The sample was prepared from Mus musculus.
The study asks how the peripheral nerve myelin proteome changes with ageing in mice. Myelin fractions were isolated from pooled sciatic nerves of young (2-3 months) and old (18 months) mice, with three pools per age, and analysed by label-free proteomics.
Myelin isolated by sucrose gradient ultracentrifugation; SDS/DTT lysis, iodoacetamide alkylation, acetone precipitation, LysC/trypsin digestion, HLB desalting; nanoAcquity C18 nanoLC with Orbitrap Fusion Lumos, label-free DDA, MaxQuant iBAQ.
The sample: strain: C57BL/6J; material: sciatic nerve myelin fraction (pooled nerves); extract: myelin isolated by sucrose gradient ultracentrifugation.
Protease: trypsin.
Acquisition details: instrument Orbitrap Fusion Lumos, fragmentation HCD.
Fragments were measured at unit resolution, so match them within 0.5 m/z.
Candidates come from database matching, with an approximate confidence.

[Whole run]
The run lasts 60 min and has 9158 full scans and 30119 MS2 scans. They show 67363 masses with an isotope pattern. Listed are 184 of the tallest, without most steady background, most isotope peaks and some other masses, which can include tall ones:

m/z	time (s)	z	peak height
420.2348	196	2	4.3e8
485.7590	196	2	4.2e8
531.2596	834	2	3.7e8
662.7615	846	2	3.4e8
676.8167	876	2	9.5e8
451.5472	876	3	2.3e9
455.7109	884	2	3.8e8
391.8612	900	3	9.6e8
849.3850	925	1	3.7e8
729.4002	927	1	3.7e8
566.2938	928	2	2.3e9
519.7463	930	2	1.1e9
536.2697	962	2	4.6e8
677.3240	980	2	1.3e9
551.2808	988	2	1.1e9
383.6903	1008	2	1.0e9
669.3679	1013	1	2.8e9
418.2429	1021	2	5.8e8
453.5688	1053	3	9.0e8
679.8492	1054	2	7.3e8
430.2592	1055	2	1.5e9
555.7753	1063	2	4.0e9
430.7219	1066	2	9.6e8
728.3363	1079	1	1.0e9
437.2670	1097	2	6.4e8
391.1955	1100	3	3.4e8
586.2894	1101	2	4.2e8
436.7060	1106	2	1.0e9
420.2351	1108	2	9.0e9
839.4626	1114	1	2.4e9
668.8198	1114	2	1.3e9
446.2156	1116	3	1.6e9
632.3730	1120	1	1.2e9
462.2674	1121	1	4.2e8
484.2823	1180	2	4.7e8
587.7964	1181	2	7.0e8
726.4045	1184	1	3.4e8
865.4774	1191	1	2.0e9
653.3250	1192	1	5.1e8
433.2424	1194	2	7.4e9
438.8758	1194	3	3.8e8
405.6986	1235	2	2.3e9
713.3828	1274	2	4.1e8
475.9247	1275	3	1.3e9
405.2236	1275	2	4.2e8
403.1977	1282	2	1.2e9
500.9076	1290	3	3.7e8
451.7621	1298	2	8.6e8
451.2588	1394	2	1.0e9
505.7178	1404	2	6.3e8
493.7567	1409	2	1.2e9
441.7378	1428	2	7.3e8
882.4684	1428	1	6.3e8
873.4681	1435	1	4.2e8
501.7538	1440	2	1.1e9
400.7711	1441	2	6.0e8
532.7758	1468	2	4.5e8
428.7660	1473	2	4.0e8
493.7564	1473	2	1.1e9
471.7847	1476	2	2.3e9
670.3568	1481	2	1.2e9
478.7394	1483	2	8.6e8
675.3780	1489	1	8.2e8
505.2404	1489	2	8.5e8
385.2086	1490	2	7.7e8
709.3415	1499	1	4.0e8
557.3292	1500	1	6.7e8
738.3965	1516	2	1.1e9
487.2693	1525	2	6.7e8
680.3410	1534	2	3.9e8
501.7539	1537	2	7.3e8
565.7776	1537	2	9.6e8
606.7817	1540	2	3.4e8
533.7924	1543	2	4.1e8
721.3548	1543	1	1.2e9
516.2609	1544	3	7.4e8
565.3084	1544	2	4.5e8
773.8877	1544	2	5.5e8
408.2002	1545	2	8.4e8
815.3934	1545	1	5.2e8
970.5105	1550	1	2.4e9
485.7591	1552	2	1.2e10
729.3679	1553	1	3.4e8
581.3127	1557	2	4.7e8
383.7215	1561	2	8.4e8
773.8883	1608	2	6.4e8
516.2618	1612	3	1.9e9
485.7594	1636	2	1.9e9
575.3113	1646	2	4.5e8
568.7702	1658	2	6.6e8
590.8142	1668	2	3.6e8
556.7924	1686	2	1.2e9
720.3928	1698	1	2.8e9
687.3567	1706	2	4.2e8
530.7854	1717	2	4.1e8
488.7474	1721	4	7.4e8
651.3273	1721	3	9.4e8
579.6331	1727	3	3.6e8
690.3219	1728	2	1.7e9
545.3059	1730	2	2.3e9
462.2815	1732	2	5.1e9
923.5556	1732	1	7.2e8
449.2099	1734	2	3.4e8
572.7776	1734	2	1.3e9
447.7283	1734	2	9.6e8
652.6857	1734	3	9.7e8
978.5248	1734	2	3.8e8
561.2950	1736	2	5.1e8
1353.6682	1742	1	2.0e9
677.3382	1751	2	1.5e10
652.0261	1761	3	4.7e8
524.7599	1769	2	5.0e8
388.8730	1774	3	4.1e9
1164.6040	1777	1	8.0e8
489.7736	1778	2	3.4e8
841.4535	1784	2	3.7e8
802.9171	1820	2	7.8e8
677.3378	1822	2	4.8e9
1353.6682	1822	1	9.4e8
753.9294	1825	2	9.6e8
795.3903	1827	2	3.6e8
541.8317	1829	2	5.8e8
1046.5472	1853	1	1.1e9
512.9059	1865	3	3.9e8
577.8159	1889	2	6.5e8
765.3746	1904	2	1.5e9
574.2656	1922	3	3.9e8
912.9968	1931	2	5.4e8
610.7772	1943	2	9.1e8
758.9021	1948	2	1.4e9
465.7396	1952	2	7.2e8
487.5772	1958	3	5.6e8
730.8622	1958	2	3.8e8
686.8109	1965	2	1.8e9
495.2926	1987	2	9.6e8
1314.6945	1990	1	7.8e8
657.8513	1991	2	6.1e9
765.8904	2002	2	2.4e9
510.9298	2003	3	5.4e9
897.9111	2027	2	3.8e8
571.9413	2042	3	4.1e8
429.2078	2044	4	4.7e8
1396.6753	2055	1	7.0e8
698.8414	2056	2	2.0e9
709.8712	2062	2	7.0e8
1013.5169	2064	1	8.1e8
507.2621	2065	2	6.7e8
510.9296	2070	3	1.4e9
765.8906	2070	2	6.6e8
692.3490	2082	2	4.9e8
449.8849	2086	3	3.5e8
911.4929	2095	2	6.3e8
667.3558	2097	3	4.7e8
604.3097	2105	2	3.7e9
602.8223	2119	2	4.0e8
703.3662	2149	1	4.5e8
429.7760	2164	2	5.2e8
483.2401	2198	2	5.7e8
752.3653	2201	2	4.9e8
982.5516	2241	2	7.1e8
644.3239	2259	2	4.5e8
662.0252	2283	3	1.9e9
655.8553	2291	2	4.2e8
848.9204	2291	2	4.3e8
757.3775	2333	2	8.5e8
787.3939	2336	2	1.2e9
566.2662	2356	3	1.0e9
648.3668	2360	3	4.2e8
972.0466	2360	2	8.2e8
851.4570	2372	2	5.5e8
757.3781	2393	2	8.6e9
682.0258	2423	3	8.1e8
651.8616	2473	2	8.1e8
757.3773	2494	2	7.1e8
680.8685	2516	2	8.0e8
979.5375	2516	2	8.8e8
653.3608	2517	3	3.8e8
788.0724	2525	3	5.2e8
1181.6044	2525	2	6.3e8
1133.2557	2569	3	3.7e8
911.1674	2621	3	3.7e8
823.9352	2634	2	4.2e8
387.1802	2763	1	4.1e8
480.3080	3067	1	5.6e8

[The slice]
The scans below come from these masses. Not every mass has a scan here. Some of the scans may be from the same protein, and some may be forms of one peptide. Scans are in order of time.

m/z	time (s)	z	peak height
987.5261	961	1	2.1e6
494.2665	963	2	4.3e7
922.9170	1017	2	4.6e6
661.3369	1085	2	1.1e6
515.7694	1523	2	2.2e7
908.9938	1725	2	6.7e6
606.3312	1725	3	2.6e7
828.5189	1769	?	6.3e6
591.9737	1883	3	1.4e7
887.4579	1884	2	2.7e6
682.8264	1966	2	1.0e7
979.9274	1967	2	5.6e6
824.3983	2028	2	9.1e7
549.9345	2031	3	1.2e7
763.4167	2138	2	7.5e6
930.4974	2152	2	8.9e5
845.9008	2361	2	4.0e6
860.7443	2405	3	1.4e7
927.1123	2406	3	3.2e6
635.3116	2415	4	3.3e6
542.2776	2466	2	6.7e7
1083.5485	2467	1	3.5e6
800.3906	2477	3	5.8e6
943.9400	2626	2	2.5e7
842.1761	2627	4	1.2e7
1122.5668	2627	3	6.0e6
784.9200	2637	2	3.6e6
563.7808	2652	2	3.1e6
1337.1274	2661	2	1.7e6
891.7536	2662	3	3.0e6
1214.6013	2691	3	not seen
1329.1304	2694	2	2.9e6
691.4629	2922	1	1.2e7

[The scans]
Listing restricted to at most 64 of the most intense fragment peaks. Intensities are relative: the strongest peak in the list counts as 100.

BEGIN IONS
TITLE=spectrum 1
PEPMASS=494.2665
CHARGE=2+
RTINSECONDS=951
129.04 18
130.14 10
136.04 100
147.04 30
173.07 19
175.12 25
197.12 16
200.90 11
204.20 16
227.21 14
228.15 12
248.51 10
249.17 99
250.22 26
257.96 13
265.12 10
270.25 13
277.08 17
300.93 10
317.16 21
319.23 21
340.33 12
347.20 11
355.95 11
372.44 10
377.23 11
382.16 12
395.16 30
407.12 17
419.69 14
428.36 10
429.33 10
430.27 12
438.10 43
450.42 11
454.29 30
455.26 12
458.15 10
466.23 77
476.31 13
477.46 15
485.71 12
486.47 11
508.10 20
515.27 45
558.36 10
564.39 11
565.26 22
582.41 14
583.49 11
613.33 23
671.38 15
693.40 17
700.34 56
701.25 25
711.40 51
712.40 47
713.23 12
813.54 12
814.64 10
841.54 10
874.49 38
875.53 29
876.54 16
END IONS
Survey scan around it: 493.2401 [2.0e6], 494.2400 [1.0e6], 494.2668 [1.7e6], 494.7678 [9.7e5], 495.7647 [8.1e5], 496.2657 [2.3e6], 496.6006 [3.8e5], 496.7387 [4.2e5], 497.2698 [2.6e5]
Peak annotations:
136.04 imm Y
249.17 a2
711.40 y6
438.10 y7(2+)
874.49 y7
454.29 y4
147.04 y1
317.16 y3
693.40 y6-18
277.08 b2
204.20 y2
671.38 b5
582.41 y5
455.26 y4 iso1
Best hit: LYEQHLGK
Conf.: 0.99
Protein: Myosin-4 (Myh4, Q5SX39) (or a close relative)

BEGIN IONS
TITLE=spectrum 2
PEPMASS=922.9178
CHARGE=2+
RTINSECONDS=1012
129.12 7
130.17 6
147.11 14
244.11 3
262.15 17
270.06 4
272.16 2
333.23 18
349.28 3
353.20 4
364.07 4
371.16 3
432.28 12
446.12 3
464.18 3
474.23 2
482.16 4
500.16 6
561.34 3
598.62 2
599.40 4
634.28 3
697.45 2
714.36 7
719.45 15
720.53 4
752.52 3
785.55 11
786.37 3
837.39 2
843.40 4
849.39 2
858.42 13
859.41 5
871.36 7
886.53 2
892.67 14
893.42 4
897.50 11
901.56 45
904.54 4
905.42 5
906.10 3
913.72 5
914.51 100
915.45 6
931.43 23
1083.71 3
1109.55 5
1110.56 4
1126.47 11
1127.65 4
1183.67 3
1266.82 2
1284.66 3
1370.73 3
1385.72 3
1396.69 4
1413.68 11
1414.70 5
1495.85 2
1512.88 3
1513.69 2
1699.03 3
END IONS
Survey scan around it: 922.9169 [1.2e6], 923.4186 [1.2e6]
Peak annotations:
931.43 y9
333.23 y3
262.15 y2
719.45 y7
147.11 y1
432.28 y4
1126.47 b9
785.55 b6
1413.68 b12
897.50 b7-17
129.12 y1-18
714.36 b5
1414.70 b12 iso1
1109.55 b9-17
1396.69 b12-17
1127.65 b9 iso1
720.53 y7 iso1
1110.56 b9-17 iso1
1370.73 y13-18
1284.66 b11
786.37 b6 iso1
561.34 y5
244.11 y2-18
1183.67 b10
1385.72 a12
886.53 a7
697.45 b5-17
837.39 y15(2+)
Best hit: [+43.0058]-QREEQAEPDGTEVADK
Conf.: 0.65
Alternative assignments: something unlisted 0.35
Protein: Myosin-4 (Myh4, Q5SX39) (or a close relative), if the peptide is right

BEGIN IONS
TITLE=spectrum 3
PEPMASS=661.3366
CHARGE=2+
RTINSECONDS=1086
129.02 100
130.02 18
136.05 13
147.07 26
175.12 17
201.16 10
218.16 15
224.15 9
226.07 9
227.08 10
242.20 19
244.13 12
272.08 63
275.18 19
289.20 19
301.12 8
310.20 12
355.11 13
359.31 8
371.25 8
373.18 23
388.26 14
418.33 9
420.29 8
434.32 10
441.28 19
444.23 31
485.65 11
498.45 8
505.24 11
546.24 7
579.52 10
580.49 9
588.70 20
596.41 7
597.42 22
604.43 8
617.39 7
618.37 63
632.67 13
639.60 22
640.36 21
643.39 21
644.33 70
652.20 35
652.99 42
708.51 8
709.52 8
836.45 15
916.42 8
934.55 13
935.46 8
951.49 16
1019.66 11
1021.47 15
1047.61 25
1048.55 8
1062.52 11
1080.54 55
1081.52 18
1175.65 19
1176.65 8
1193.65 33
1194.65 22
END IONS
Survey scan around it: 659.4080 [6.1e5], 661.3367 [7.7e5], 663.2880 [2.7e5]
Peak annotations:
1080.54 y9
652.20 prec-18(2+)
1193.65 y10
147.07 y1
1047.61 b9
1194.65 y10 iso1
597.42 y10(2+) or b5-18
275.18 y2
242.20 b2
1175.65 b10
1081.52 y9 iso1
951.49 y8
836.45 y7
388.26 y3
934.55 b8 or y8-17
1062.52 y9-18
224.15 b2-18
371.25 b3
1048.55 b9 iso1
604.43 y5
916.42 b8-18
Best hit: KLEDECSELKK
Conf.: 0.99
Protein: Myosin-4 (Myh4, Q5SX39) (or a close relative)

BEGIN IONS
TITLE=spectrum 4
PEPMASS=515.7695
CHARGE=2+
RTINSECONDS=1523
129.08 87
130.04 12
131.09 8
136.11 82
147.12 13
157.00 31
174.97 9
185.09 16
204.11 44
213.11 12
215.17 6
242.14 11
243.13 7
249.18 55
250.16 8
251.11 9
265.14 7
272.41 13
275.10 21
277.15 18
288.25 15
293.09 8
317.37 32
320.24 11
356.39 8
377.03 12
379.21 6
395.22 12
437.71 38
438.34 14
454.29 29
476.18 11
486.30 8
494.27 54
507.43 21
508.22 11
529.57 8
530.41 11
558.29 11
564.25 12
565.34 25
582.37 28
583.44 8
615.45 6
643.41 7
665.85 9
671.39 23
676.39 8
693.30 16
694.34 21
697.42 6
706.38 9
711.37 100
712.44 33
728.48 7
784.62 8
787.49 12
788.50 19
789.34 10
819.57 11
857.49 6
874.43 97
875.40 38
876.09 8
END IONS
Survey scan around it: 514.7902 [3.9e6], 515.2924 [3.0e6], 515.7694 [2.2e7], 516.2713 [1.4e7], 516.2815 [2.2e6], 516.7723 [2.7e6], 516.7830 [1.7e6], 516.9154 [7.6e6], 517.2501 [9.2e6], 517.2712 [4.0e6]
Relative to scan 1, this peptide measures about 43.01 Da heavier. The peaks in common include scan 1's y1, y2, y3, y4, y5, y6, y7 and y7(2+). Shifted by that mass: scan 1's b2 to 320.24.
Peak annotations:
711.37 y6
874.43 y7
129.08 a1
136.11 imm Y
204.11 y2
875.40 y7 iso1
437.71 y7(2+)
712.44 y6 iso1
317.37 y3
157.00 b1
454.29 y4
582.37 y5
565.34 y5-17
694.34 y6-17
147.12 y1
320.24 b2
583.44 y5 iso1
356.39 y6(2+)
857.49 y7-17
697.42 b5-17
Best hit: [+43.0058]-LYEQHLGK
Conf.: 0.85
Alternative assignments: something unlisted 0.15
Protein: Myosin-4 (Myh4, Q5SX39) (or a close relative)

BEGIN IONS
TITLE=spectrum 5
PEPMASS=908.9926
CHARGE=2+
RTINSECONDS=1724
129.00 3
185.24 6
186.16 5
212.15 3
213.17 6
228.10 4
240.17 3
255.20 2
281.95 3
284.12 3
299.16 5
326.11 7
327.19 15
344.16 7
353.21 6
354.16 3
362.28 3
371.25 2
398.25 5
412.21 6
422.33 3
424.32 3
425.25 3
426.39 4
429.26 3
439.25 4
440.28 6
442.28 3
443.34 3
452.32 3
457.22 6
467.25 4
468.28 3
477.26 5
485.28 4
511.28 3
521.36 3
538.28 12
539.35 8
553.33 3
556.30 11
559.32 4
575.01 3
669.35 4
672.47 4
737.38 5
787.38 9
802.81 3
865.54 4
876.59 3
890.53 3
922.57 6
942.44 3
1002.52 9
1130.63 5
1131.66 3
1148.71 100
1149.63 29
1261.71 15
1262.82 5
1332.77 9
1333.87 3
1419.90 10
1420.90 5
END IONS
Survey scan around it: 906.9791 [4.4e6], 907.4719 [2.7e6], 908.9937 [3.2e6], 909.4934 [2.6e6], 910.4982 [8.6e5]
Peak annotations:
1148.71 y10
1149.63 y10 iso1
327.19 b3
1261.71 y11
538.28 b6-18
556.30 b6
1419.90 y13
1332.77 y12
185.24 a2
213.17 b2
922.57 y8
457.22 a5
1420.90 y13 iso1
398.25 b4
1262.82 y11 iso1
299.16 a3
1130.63 y10-18
477.26 y4
737.38 y6
467.25 b5-18
669.35 b7
485.28 b5
865.54 y7
1333.87 y12 iso1
575.01 y10(2+)
362.28 y3
Best hit: VLNASAIPEGQFIDSKK
Conf.: 0.99
Protein: Myosin-4 (Myh4, Q5SX39) (or a close relative)

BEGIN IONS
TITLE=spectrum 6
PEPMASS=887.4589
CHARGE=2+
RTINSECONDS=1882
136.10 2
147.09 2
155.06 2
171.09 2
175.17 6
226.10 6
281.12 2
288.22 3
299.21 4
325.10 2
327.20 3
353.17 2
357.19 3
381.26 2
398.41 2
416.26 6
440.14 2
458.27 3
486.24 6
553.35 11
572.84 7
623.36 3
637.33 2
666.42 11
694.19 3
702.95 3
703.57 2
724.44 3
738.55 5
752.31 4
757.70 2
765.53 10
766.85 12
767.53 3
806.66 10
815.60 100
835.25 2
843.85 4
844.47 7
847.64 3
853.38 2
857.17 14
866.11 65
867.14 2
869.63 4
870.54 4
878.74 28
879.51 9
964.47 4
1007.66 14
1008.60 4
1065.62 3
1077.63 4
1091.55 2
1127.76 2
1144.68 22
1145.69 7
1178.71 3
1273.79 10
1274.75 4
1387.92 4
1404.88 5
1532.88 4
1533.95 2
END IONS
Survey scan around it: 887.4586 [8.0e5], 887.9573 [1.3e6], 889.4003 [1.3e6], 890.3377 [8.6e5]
Peak annotations:
815.60 y14(2+)
1144.68 y9
1007.66 y8
766.85 y13(2+)
666.42 y5
553.35 y4
1273.79 y10
765.53 y6
806.66 y14-18(2+)
1145.69 y9 iso1
572.84 y9(2+)
416.26 y3
175.17 y1
738.55 y12(2+)
1404.88 y11
1008.60 y8 iso1
1532.88 y13
299.21 b3
1274.75 y10 iso1
702.95 y11(2+)
288.22 y2
1127.76 y9-17
1533.95 y13 iso1
281.12 b3-18
398.41 y3-18
Best hit: [+43.0058]-TPGAMEHELVLHQLR
Conf.: 0.85
Alternative assignments: something unlisted 0.15
Protein: Myosin-4 (Myh4, Q5SX39) (or a close relative)

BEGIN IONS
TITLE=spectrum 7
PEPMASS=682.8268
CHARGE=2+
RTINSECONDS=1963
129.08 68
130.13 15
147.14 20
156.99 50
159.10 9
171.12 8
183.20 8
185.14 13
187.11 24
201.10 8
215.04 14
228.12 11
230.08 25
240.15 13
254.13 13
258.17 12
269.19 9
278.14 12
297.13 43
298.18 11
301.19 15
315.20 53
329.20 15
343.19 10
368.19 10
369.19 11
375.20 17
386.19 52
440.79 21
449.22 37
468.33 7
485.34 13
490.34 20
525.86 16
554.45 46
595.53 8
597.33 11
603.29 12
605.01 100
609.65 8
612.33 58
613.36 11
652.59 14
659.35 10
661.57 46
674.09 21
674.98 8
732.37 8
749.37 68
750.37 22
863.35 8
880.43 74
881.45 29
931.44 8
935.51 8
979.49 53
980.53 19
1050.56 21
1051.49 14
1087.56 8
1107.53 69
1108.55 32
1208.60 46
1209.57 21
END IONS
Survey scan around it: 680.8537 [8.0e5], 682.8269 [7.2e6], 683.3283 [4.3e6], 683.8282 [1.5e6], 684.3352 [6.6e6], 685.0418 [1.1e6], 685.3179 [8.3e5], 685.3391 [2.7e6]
Peak annotations:
605.01 y11(2+)
880.43 y7
1107.53 y10
749.37 y6
129.08 a1
612.33 y5
979.49 y8
315.20 b3
386.19 b4
156.99 b1
554.45 y10(2+)
1208.60 y11
297.13 b3-18
449.22 y4
1108.55 y10 iso1
881.45 y7 iso1
230.08 a2
750.37 y6 iso1
1050.56 y9
440.79 y7(2+)
674.09 prec-18(2+)
1209.57 y11 iso1
147.14 y1
490.34 y8(2+)
980.53 y8 iso1
375.20 y3-17 or y6(2+)
525.86 y9(2+)
1051.49 y9 iso1
485.34 b5
240.15 b2-18
278.14 y2
258.17 b2
613.36 y5 iso1
368.19 b4-18
863.35 y7-17
1087.56 b10
732.37 y6-17
468.33 b5-17
Best hit: [+43.0058]-LTGAVMHYGNMK
Conf.: 0.90
Protein: Myosin-4 (Myh4, Q5SX39) (or a close relative)

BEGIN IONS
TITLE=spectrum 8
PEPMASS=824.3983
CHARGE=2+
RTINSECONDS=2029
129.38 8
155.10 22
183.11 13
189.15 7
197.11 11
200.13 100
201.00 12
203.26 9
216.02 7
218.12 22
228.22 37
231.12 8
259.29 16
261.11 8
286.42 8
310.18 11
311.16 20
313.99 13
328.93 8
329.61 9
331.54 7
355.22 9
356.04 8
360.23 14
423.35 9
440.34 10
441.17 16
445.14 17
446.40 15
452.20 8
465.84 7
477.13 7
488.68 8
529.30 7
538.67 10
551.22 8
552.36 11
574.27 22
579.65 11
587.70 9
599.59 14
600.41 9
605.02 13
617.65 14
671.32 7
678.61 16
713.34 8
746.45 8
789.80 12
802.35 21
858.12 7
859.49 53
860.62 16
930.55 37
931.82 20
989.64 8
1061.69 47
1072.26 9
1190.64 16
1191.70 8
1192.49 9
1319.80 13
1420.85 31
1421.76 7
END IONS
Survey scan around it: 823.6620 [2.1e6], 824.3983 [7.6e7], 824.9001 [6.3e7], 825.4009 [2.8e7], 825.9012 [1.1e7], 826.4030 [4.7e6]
Peak annotations:
200.13 a2
859.49 y8
1061.69 y10
930.55 y9
228.22 b2
1420.85 y13
574.27 y5
218.12 y2
802.35 y7
311.16 b3-18
445.14 y4
441.17 b4-17
1190.64 y11
860.62 y8 iso1
1319.80 y12
440.34 b4-18
1191.70 y11 iso1
465.84 y9(2+)
1421.76 y13 iso1
671.32 y6-18
Best hit: NLTEEMAGLDENIAK
Conf.: 0.99
Protein: Myosin-4 (Myh4, Q5SX39) (or a close relative)

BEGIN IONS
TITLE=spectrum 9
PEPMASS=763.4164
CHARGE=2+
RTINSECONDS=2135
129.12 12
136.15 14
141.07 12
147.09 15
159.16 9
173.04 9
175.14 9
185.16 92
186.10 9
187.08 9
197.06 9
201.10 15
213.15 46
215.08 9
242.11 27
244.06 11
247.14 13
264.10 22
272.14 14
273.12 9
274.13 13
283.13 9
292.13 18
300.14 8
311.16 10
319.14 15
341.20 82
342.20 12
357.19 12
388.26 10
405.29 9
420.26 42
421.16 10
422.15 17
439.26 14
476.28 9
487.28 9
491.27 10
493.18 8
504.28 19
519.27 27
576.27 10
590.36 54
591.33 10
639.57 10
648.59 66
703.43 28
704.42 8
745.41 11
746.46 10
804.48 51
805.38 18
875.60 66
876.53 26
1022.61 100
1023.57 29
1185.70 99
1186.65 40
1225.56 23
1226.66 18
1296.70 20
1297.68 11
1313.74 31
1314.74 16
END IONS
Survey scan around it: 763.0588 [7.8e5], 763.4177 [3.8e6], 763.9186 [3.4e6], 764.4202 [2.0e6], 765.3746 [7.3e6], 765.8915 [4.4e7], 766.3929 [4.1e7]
Peak annotations:
1022.61 y10
1185.70 y11
185.16 a2
341.20 b3
875.60 y9
648.59 y12-18(2+)
590.36 y6
804.48 y8
213.15 b2
420.26 y4
1186.65 y11 iso1
1313.74 y12
1023.57 y10 iso1
703.43 y7
519.27 y5
876.53 y9 iso1
1296.70 y12-17
504.28 b4
805.38 y8 iso1
1314.74 y12 iso1
319.14 y3
147.09 y1
136.15 imm Y
129.12 y1-18
1297.68 y12-17 iso1
591.33 y6 iso1
421.16 y4 iso1
487.28 b4-17
476.28 a4
Best hit: VIQYFATIAVTGDK
Conf.: 0.99
Protein: Myosin-4 (Myh4, Q5SX39) (or a close relative)

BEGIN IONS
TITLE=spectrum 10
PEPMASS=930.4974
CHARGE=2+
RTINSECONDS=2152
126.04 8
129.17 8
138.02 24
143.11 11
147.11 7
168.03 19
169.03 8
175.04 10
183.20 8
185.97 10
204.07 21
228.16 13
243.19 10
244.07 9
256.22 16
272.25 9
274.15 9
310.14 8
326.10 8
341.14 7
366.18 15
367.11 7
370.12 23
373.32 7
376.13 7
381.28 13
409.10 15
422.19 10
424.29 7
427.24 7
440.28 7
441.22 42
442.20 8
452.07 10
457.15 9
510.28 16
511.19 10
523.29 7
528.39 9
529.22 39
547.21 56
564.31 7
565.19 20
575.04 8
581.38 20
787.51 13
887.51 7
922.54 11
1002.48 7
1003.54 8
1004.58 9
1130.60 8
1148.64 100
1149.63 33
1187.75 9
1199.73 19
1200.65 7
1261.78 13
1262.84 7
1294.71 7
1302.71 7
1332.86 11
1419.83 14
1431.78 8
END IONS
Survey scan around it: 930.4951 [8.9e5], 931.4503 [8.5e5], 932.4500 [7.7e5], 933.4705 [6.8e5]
Relative to scan 5, the neutral mass is about 43.01 Da heavier. The peaks in common include that scan's y8, y10, y10(2+), y11, y12 and y13. Moved by the same mass: scan 5's b2 to 256.22, b3 to 370.12, b4 to 441.22, b5 to 528.39.
Peak annotations:
1148.64 y10
441.22 b4
1149.63 y10 iso1
370.12 b3
581.38 b6-18
256.22 b2
510.28 b5-18
1419.83 y13
1261.78 y11
228.16 a2
143.11 b1
1332.86 y12
922.54 y8
528.39 b5
575.04 y10(2+)
1130.60 y10-18
129.17 y1-18
442.20 b4 iso1
1262.84 y11 iso1
424.29 b4-17
147.11 y1
Best hit: [+43.0058]-VLNASAIPEGQFIDSKK
Conf.: 0.90
Protein: Myosin-4 (Myh4, Q5SX39) (or a close relative)

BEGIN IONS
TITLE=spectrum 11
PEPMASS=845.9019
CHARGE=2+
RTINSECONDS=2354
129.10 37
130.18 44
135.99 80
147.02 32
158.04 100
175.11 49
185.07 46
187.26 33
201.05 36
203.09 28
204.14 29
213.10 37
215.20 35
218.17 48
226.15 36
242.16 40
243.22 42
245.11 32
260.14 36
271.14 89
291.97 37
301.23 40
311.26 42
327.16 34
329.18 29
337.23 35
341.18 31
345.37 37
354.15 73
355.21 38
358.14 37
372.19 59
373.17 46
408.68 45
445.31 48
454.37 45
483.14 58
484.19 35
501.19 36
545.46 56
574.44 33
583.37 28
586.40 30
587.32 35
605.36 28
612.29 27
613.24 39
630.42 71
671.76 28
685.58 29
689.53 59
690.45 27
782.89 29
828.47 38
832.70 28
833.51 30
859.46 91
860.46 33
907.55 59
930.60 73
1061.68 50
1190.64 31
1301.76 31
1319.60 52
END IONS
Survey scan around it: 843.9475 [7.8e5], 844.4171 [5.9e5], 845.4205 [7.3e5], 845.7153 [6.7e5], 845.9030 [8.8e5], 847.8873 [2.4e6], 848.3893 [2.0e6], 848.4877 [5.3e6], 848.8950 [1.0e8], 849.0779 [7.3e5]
Against scan 8, the neutral mass is about 43.01 Da heavier. Recurring here: scan 8's y2, y4, y5, y8, y9, y10, y11 and y12. Shifted by that mass: that scan's b2 to 271.14.
Peak annotations:
158.04 b1
859.46 y8
271.14 b2
930.60 y9
354.15 b3-18
630.42 b5
372.19 b3
1319.60 y12
1061.68 y10
445.31 y4
218.17 y2
130.18 a1
243.22 a2
613.24 b5-17
129.10 y1-18
501.19 b4
574.44 y5
860.46 y8 iso1
147.02 y1
1190.64 y11
612.29 b5-18
Best hit: [+43.0058]-NLTEEMAGLDENIAK
Conf.: 0.90
Protein: Myosin-4 (Myh4, Q5SX39) (or a close relative)

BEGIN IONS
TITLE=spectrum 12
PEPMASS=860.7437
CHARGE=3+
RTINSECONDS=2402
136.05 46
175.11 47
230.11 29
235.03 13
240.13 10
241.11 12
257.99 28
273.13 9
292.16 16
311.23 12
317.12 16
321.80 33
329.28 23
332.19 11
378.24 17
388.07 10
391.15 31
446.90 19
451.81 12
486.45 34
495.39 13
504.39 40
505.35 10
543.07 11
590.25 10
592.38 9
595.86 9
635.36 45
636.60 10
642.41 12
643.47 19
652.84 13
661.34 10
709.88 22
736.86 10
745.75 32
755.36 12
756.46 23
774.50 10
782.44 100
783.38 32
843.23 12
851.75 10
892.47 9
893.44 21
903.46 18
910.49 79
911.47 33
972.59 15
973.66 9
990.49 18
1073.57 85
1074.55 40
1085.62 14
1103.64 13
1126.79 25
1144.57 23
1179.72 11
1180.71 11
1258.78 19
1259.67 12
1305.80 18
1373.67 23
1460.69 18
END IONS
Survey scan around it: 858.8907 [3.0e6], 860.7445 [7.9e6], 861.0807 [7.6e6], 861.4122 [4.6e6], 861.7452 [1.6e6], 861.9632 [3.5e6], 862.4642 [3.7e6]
Peak annotations:
782.44 y6
1073.57 y8
910.49 y7
175.11 y1
136.05 imm Y
635.36 y5
504.39 y4
1074.55 y8 iso1
911.47 y7 iso1
783.38 y6 iso1
391.15 y3
230.11 a2
1126.79 y19(2+)
329.28 b3
756.46 b7-17
1144.57 y9
1373.67 y11
709.88 b13-18(2+)
893.44 y7-17
1258.78 y10
1460.69 y12
990.49 b9-17
903.46 b8-17
1103.64 b10-17
652.84 b12-18(2+)
642.41 b6-18
1259.67 y10 iso1
755.36 b7-18
241.11 b2-17
311.23 b3-18
505.35 y4 iso1
240.13 b2-18
273.13 y2-17
892.47 y7-18 or a8
Best hit: QEAPPHIFSISDNAYQFMLTDR
Conf.: 0.99
Protein: Myosin-4 (Myh4, Q5SX39) (or a close relative)

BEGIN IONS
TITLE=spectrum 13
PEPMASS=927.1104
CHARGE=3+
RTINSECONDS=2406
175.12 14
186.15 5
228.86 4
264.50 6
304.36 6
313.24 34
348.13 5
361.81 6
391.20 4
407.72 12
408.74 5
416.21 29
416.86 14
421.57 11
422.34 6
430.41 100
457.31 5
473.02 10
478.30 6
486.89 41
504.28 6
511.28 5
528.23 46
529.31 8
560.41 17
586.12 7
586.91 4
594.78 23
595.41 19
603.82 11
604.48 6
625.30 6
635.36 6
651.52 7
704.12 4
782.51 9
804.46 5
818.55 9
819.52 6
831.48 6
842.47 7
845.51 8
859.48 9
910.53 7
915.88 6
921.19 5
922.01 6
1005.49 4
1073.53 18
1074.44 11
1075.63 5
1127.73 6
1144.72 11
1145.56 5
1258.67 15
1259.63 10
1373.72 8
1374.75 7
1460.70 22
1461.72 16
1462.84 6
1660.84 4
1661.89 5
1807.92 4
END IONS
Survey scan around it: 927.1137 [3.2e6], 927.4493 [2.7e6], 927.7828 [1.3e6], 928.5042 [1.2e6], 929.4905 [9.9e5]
Against scan 12, this peptide measures about 199.10 Da heavier. Recurring here: scan 12's y5, y6, y7, y8, y9, y10, y11 and y12. Moved by the same mass: scan 12's b3 to 528.23 (b4 here).
Peak annotations:
430.41 b7(2+)
528.23 b4
486.89 b8(2+)
313.24 b5(2+)
1460.70 y12
1073.53 y8
560.41 b9(2+)
1461.72 y12 iso1
1258.67 y10
175.12 y1
1144.72 y9
603.82 b10(2+)
1074.44 y8 iso1
1259.63 y10 iso1
782.51 y6
859.48 b7
818.55 b14(2+)
529.31 b4 iso1
1373.72 y11
910.53 y7
651.52 b11-18(2+)
842.47 b7-17
1374.75 y11 iso1
361.81 b6(2+)
504.28 y4
635.36 y5
625.30 b5
1145.56 y9 iso1
511.28 b4-17
1661.89 y14 iso1
457.31 b3
921.19 prec-18(3+)
704.12 b12(2+)
1807.92 y15
391.20 y3
1660.84 y14
Best hit: [+43.0058]-RQEAPPHIFSISDNAYQFMLTDR
Conf.: 0.85
Alternative assignments: something unlisted 0.15
Protein: Myosin-4 (Myh4, Q5SX39) (or a close relative)

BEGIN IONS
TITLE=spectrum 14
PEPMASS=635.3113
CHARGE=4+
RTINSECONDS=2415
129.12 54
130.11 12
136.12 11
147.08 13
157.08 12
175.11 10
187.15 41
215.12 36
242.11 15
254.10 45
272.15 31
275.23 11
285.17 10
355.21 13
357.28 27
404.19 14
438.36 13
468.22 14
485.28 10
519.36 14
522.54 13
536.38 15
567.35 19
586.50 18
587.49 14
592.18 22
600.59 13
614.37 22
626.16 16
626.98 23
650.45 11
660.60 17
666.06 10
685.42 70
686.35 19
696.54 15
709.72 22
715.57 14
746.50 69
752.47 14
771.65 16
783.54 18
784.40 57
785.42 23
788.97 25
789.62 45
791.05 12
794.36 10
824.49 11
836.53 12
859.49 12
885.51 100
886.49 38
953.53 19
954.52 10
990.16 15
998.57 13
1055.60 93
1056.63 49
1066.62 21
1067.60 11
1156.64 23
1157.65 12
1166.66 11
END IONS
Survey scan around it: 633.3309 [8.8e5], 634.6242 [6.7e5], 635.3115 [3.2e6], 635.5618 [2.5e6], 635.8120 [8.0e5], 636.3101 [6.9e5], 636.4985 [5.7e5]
Peak annotations:
784.40 b12-18(2+)
129.12 a1 or y1-18
709.72 y16(3+)
1066.62 y8
953.53 y7
567.35 y4
660.60 y15(3+)
696.54 y5
990.16 y15(2+)
438.36 y3
147.08 y1
791.05 y12(2+)
859.49 y13(2+)
157.08 b1
136.12 imm Y
1067.60 y8 iso1
824.49 y6
275.23 y2
285.17 b2
954.52 y7 iso1
Best hit: [+43.0058]-LQQFFNHHMFVLEQEEYKK
Conf.: 0.80
Alternative assignments: something unlisted 0.20
Protein: Myosin-4 (Myh4, Q5SX39) (or a close relative), if the peptide is right

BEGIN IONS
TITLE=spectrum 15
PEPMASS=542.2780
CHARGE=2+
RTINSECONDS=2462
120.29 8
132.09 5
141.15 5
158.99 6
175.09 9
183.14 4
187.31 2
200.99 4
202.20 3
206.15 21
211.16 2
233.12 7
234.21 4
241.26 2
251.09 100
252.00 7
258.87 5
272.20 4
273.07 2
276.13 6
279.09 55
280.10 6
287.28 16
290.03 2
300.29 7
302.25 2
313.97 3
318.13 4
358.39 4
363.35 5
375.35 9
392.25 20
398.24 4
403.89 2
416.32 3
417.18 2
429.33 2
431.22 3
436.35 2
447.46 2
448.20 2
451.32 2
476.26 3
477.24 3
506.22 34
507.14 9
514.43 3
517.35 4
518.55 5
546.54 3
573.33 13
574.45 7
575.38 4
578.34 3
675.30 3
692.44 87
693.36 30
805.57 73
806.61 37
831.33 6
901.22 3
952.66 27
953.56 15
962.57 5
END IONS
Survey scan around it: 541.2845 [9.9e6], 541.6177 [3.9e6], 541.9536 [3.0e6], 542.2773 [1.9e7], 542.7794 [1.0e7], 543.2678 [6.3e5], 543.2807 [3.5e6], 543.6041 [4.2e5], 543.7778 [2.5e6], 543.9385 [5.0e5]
Peak annotations:
251.09 a2
692.44 y5
805.57 y6
279.09 b2
806.61 y6 iso1
506.22 y4
693.36 y5 iso1
952.66 y7
392.25 b3
953.56 y7 iso1
507.14 y4 iso1
175.09 y1
375.35 y3
120.29 imm F
276.13 y2
675.30 y5-17
578.34 b4
Best hit: MFLWMVTR
Conf.: 0.99
Protein: Myosin-4 (Myh4, Q5SX39) (or a close relative)

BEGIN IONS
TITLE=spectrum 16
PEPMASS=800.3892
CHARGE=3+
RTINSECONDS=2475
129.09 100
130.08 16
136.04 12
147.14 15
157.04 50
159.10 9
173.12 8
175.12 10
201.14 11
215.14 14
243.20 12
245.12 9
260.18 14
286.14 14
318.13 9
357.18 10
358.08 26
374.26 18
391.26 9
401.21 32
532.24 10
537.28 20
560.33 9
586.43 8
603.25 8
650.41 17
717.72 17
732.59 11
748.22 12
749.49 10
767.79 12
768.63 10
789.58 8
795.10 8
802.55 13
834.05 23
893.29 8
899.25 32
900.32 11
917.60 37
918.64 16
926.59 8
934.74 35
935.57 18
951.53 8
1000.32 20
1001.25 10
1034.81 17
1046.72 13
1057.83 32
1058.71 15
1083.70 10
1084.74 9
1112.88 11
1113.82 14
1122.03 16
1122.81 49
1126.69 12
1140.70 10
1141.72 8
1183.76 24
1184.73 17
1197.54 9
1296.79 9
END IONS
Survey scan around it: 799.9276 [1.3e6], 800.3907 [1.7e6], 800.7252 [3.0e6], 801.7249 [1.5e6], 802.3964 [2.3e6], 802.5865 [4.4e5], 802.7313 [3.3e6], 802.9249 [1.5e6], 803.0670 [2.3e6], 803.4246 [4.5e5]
Peak annotations:
129.09 a1 or y1-18
157.04 b1
917.60 y8
934.74 y16(2+)
401.21 b3
1057.83 y18(2+)
899.25 y15(2+)
1183.76 y10
537.28 y4
1000.32 y17(2+)
374.26 y3
1184.73 y10 iso1
650.41 y5
717.72 y12(2+)
1122.03 y19(2+)
918.64 y8 iso1
147.14 y1
260.18 y2
286.14 b2
802.55 y7-18
1046.72 y9
767.79 y13(2+)
243.20 y2-17
136.04 imm Y
749.49 y6
532.24 b4
1296.79 y11
603.25 b5
Best hit: [+43.0058]-IEDMAMMTHLHEPAVLYNLK
Conf.: 0.85
Alternative assignments: something unlisted 0.15
Protein: Myosin-4 (Myh4, Q5SX39) (or a close relative)

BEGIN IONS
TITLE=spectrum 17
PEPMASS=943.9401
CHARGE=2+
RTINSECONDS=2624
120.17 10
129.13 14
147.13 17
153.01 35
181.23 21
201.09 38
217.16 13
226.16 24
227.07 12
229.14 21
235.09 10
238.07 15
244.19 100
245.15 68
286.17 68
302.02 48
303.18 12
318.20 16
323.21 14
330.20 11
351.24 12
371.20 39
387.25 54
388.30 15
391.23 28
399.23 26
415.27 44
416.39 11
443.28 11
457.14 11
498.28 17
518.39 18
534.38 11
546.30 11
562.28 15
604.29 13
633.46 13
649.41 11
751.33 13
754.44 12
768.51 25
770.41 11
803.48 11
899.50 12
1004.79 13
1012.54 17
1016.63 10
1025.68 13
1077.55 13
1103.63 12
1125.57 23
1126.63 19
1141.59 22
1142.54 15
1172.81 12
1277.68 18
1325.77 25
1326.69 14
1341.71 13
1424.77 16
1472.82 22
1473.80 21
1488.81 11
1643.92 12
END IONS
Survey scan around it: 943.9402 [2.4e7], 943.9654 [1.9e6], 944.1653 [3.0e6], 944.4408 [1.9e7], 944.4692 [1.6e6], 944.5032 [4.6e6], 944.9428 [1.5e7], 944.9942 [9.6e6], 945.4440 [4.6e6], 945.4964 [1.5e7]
Peak annotations:
244.19 y2
387.25 a4
302.02 b3
415.27 b4
391.23 y3
1325.77 y11
226.16 y2-18
1125.57 y9
1472.82 y12
1473.80 y12 iso1
1126.63 y9 iso1
1012.54 y8
147.13 y1
562.28 b5
1326.69 y11 iso1
129.13 y1-18
217.16 a2
1643.92 b14
754.44 y6
534.38 a5
416.39 b4 iso1
649.41 b6
120.17 imm F
Best hit: PM[+15.9949]GIFSILEEECMFPK
Conf.: 0.50
Alternative assignments: P[+15.9949]MGIFSILEEECMFPK 0.25; PMGIFSILEEECM[+15.9949]FPK 0.20
Protein: Myosin-4 (Myh4, Q5SX39) (or a close relative)

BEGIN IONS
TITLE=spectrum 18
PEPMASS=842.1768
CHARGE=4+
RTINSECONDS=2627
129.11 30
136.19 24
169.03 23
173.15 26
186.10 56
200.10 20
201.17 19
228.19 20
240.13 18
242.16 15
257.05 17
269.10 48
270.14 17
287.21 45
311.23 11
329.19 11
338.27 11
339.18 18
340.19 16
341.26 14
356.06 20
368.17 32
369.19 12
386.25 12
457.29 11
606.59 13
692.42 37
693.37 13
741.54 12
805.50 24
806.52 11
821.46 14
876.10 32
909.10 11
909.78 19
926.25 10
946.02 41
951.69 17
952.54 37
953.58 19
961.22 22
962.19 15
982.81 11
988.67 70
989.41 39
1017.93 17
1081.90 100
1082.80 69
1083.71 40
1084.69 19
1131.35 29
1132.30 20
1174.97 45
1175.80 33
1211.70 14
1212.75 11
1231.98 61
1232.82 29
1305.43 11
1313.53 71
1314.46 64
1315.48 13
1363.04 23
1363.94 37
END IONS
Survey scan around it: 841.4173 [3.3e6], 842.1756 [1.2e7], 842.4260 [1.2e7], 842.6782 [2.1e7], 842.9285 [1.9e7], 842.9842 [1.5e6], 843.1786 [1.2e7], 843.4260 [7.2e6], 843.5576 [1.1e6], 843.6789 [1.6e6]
Relative to scan 15, the neutral mass is about 2282.14 Da heavier. Recurring here: that scan's y5, y6 and y7.
Peak annotations:
1081.90 y18(2+)
1313.53 y22(2+)
1231.98 y21(2+)
186.10 b2
287.21 b3
1174.97 y20(2+)
692.42 y5
952.54 y7
876.10 y22(3+)
1131.35 y19(2+)
805.50 y6
136.19 imm Y
169.03 b2-17
1363.04 y23(2+)
961.22 y15(2+)
953.58 y7 iso1
1017.93 y16(2+)
951.69 y24(3+)
1211.70 y9
693.37 y5 iso1
606.59 y9(2+)
741.54 b7
386.25 b4
909.10 y23(3+)
1212.75 y9 iso1
806.52 y6 iso1
Best hit: GQTVQQVYNSVGALAKSMYEKMFLWMVTR
Conf.: 0.99
Protein: Myosin-4 (Myh4, Q5SX39)

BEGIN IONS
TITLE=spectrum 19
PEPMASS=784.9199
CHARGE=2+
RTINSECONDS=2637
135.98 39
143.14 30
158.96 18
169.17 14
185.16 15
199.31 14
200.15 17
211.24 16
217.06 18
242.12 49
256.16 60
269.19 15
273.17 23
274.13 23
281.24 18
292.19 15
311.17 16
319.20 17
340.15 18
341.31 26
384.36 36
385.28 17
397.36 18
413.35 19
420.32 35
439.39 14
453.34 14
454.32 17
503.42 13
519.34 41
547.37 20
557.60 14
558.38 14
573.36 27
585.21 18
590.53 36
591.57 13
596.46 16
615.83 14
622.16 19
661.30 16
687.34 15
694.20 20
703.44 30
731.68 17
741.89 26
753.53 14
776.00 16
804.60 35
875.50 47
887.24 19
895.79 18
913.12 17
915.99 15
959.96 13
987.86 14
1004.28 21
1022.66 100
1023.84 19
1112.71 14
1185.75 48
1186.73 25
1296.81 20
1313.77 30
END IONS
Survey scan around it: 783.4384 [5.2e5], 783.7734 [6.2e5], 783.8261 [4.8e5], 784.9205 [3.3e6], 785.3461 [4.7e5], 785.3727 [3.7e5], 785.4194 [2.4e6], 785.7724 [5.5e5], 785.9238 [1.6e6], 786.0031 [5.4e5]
Relative to scan 9, the neutral mass is about 43.01 Da heavier. The peaks in common include scan 9's y5, y6, y7, y8, y9, y10, y11 and y12. Moved by the same mass: scan 9's b2 to 256.16, b3 to 384.36, b4 to 547.37.
Peak annotations:
1022.66 y10
256.16 b2
1185.75 y11
875.50 y9
519.34 y5
135.98 imm Y
384.36 b3
590.53 y6
804.60 y8
420.32 y4
143.14 b1
1313.77 y12
703.44 y7
573.36 y6-17
1186.73 y11 iso1
547.37 b4
1023.84 y10 iso1
319.20 y3
776.00 prec-18(2+)
591.57 y6 iso1
Best hit: [+43.0058]-VIQYFATIAVTGDK
Conf.: 0.85
Alternative assignments: something unlisted 0.15
Protein: Myosin-4 (Myh4, Q5SX39) (or a close relative)

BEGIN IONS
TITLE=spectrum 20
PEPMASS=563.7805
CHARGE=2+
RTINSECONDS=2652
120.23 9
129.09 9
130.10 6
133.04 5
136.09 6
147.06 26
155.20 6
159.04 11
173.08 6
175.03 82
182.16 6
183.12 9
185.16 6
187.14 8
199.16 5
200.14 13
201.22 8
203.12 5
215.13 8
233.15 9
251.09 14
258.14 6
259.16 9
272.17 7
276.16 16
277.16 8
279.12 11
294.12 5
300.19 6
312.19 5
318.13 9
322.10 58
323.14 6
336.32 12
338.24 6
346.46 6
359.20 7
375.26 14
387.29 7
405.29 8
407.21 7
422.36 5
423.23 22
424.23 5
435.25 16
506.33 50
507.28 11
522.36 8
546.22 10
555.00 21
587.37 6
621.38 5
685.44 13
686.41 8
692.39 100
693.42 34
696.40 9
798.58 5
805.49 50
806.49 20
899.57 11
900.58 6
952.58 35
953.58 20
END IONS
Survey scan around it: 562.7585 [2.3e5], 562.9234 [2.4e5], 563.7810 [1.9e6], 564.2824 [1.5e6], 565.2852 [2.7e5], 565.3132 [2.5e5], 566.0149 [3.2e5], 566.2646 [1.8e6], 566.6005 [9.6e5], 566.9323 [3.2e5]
Relative to scan 15, this peptide measures about 43.00 Da heavier. Recurring here: scan 15's y2, y3, y4, y5, y6 and y7. Shifted by that mass: scan 15's b2 to 322.10, b3 to 435.25, b4 to 621.38.
Peak annotations:
692.39 y5
175.03 b1 or y1
322.10 b2
805.49 y6
506.33 y4
952.58 y7
693.42 y5 iso1
147.06 a1
555.00 prec-18(2+)
806.49 y6 iso1
953.58 y7 iso1
276.16 y2
435.25 b3
375.26 y3
507.28 y4 iso1
159.04 imm W
259.16 y2-17
120.23 imm F
407.21 a3
258.14 y2-18
294.12 a2
621.38 b4
Best hit: [+43.0058]-MFLWMVTR
Conf.: 0.85
Alternative assignments: something unlisted 0.15
Protein: Myosin-4 (Myh4, Q5SX39) (or a close relative)

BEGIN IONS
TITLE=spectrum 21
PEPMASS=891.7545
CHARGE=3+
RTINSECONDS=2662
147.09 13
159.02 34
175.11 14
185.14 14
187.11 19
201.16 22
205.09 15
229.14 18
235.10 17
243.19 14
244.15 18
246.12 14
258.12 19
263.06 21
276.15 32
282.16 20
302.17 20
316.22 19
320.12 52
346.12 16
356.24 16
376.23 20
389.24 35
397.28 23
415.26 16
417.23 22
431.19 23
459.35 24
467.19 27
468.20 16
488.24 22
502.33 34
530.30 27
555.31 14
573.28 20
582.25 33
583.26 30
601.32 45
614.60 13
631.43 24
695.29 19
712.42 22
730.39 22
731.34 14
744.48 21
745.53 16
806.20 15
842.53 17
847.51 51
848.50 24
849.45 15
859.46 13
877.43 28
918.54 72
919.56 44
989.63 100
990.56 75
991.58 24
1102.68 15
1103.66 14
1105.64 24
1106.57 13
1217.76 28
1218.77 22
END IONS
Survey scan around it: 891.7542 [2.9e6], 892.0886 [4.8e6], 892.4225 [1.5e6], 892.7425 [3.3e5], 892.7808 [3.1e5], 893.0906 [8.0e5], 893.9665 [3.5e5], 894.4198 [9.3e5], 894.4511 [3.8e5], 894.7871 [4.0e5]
Peak annotations:
989.63 y9
918.54 y8
847.51 y7
601.32 b5
919.56 y8 iso1
389.24 y3
159.02 imm W
502.33 y4
276.15 y2
877.43 b7
1217.76 y11
631.43 y5
1105.64 b9
848.50 y7 iso1
397.28 b4-18
730.39 b6
712.42 b6-18
1218.77 y11 iso1
744.48 y6
573.28 a5
282.16 b3-18
187.11 b2
316.22 y5(2+)
842.53 y15(2+)
415.26 b4
1102.68 y10
859.46 b7-18
1106.57 b9 iso1
147.09 y1
Best hit: EGIDWEFIDFGM[+15.9949]DLAACIELIEK
Conf.: 0.99
Protein: Myosin-4 (Myh4, Q5SX39)

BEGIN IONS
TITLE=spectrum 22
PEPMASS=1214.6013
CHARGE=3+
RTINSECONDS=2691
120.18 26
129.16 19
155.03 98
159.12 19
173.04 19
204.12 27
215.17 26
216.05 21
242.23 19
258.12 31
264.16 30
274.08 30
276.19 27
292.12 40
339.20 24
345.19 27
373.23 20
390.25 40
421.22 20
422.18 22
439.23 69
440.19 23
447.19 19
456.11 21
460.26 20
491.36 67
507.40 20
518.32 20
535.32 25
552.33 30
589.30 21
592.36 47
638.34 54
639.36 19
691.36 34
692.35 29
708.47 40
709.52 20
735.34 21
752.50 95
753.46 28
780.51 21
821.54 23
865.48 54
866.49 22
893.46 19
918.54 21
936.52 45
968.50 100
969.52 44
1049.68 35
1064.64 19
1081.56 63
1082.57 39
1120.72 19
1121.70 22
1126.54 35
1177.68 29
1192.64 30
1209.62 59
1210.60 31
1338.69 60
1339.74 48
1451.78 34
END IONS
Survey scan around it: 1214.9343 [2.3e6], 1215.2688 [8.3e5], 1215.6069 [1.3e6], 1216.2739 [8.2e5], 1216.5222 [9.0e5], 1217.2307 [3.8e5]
Peak annotations:
968.50 y8
752.50 y6
439.23 b3
491.36 y4
1081.56 y9
1338.69 y11
1209.62 y10
865.48 y7
638.34 y5
1339.74 y11 iso1
592.36 b5-17
936.52 b8
969.52 y8 iso1
390.25 y3
292.12 b2
708.47 b6
1082.57 y9 iso1
1049.68 b9
691.36 b6-17
1451.78 y12
1210.60 y10 iso1
1192.64 y10-17
552.33 b4
264.16 a2
274.08 b2-18
1177.68 b11
753.46 y6 iso1
276.19 y2
120.18 imm F
535.32 b4-17
821.54 b7
440.19 b3 iso1
422.18 b3-17
866.49 y7 iso1
735.34 y6-17
918.54 b8-18
709.52 b6 iso1
373.23 y3-17
421.22 b3-18
639.36 y5 iso1
1120.72 b10
129.16 y1-18
1064.64 y9-17
Best hit: QYFIGVLDIAGFEIFDFNTLEQLCINFTNEK
Conf.: 0.99
Protein: Myosin-4 (Myh4, Q5SX39)

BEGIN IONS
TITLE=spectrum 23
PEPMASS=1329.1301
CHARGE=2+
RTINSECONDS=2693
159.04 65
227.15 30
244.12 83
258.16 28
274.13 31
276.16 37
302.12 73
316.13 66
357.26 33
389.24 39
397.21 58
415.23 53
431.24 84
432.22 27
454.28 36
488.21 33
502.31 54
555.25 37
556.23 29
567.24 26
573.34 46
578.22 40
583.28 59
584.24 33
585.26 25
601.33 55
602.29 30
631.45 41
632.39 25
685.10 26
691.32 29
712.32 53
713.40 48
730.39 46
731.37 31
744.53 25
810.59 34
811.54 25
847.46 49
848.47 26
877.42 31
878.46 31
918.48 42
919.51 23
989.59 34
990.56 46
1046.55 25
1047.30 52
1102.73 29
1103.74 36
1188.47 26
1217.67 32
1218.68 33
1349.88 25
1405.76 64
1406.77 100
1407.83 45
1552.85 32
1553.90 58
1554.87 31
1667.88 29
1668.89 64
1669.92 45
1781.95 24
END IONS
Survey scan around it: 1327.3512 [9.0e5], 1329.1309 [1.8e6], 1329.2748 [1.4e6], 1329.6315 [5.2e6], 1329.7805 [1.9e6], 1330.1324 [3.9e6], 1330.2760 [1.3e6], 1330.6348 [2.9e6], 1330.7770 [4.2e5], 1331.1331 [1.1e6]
Compared with scan 21, this peptide measures about 16.00 Da lighter. Recurring here: that scan's y4, y5, y6, y7, y8, y9, y10 and y11.
Peak annotations:
1668.89 b14
1405.76 y13
583.28 b5-18
397.21 b4-18
601.33 b5
502.31 y4
415.23 b4
712.32 b6-18
847.46 y7
730.39 b6
573.34 a5
990.56 b8
1669.92 b14 iso1
918.48 y8
631.45 y5
389.24 y3
276.16 y2
989.59 y9
1217.67 y11
1552.85 y14
877.42 b7
1667.88 y15
1102.73 y10
258.16 y2-18
848.47 y7 iso1
744.53 y6
919.51 y8 iso1
Best hit: EGIDWEFIDFGMDLAACIELIEK
Conf.: 0.99
Protein: Myosin-4 (Myh4, Q5SX39)

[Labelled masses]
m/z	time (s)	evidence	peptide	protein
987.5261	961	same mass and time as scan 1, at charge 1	LYEQHLGK	Myh4 (or a close relative)
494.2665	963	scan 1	LYEQHLGK	Myh4 (or a close relative)
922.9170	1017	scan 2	[+43.0058]-QREEQAEPDGTEVADK (uncertain)	Myh4 (or a close relative), if the peptide is right
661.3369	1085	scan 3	KLEDECSELKK	Myh4 (or a close relative)
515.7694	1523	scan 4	[+43.0058]-LYEQHLGK	Myh4 (or a close relative)
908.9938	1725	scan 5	VLNASAIPEGQFIDSKK	Myh4 (or a close relative)
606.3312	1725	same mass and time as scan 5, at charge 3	VLNASAIPEGQFIDSKK	Myh4 (or a close relative)
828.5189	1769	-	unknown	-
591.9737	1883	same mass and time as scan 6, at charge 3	[+43.0058]-TPGAMEHELVLHQLR	Myh4 (or a close relative)
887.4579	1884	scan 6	[+43.0058]-TPGAMEHELVLHQLR	Myh4 (or a close relative)
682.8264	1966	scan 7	[+43.0058]-LTGAVMHYGNMK	Myh4 (or a close relative)
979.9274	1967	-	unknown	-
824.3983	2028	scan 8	NLTEEMAGLDENIAK	Myh4 (or a close relative)
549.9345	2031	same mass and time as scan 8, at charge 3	NLTEEMAGLDENIAK	Myh4 (or a close relative)
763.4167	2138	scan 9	VIQYFATIAVTGDK	Myh4 (or a close relative)
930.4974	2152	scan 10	[+43.0058]-VLNASAIPEGQFIDSKK	Myh4 (or a close relative)
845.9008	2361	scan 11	[+43.0058]-NLTEEMAGLDENIAK	Myh4 (or a close relative)
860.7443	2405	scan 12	QEAPPHIFSISDNAYQFMLTDR	Myh4 (or a close relative)
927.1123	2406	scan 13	[+43.0058]-RQEAPPHIFSISDNAYQFMLTDR	Myh4 (or a close relative)
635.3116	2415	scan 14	[+43.0058]-LQQFFNHHMFVLEQEEYKK (uncertain)	Myh4 (or a close relative), if the peptide is right
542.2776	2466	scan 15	MFLWMVTR	Myh4 (or a close relative)
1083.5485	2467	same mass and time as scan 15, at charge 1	MFLWMVTR	Myh4 (or a close relative)
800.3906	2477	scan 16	[+43.0058]-IEDMAMMTHLHEPAVLYNLK	Myh4 (or a close relative)
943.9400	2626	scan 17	PM[+15.9949]GIFSILEEECMFPK (site uncertain)	Myh4 (or a close relative)
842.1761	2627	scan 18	GQTVQQVYNSVGALAKSMYEKMFLWMVTR	Myh4
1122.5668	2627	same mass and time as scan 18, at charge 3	GQTVQQVYNSVGALAKSMYEKMFLWMVTR	Myh4
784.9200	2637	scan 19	[+43.0058]-VIQYFATIAVTGDK	Myh4 (or a close relative)
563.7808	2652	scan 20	[+43.0058]-MFLWMVTR	Myh4 (or a close relative)
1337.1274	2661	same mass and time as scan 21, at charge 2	EGIDWEFIDFGM[+15.9949]DLAACIELIEK	Myh4
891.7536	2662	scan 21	EGIDWEFIDFGM[+15.9949]DLAACIELIEK	Myh4
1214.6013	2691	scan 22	QYFIGVLDIAGFEIFDFNTLEQLCINFTNEK	Myh4
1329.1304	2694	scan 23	EGIDWEFIDFGMDLAACIELIEK	Myh4
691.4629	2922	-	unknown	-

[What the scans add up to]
- Scans 1, 3, 4, 5, 6, 7, 8, 9, 10, 11, 12, 13, 15, 16, 17, 18, 19, 20, 21, 22 and 23: 15 peptides of Myosin-4 (Myh4, Q5SX39). These scans cover residues 88-107, 148-170, 192-205, 355-366, 417-445, 457-487, 507-545, 555-562, 684-698, 728-744, 946-956 and 981-995 of its 1939 residues. 12 of the peptides could also come from a close relative. Scans 2 and 14 may belong here too.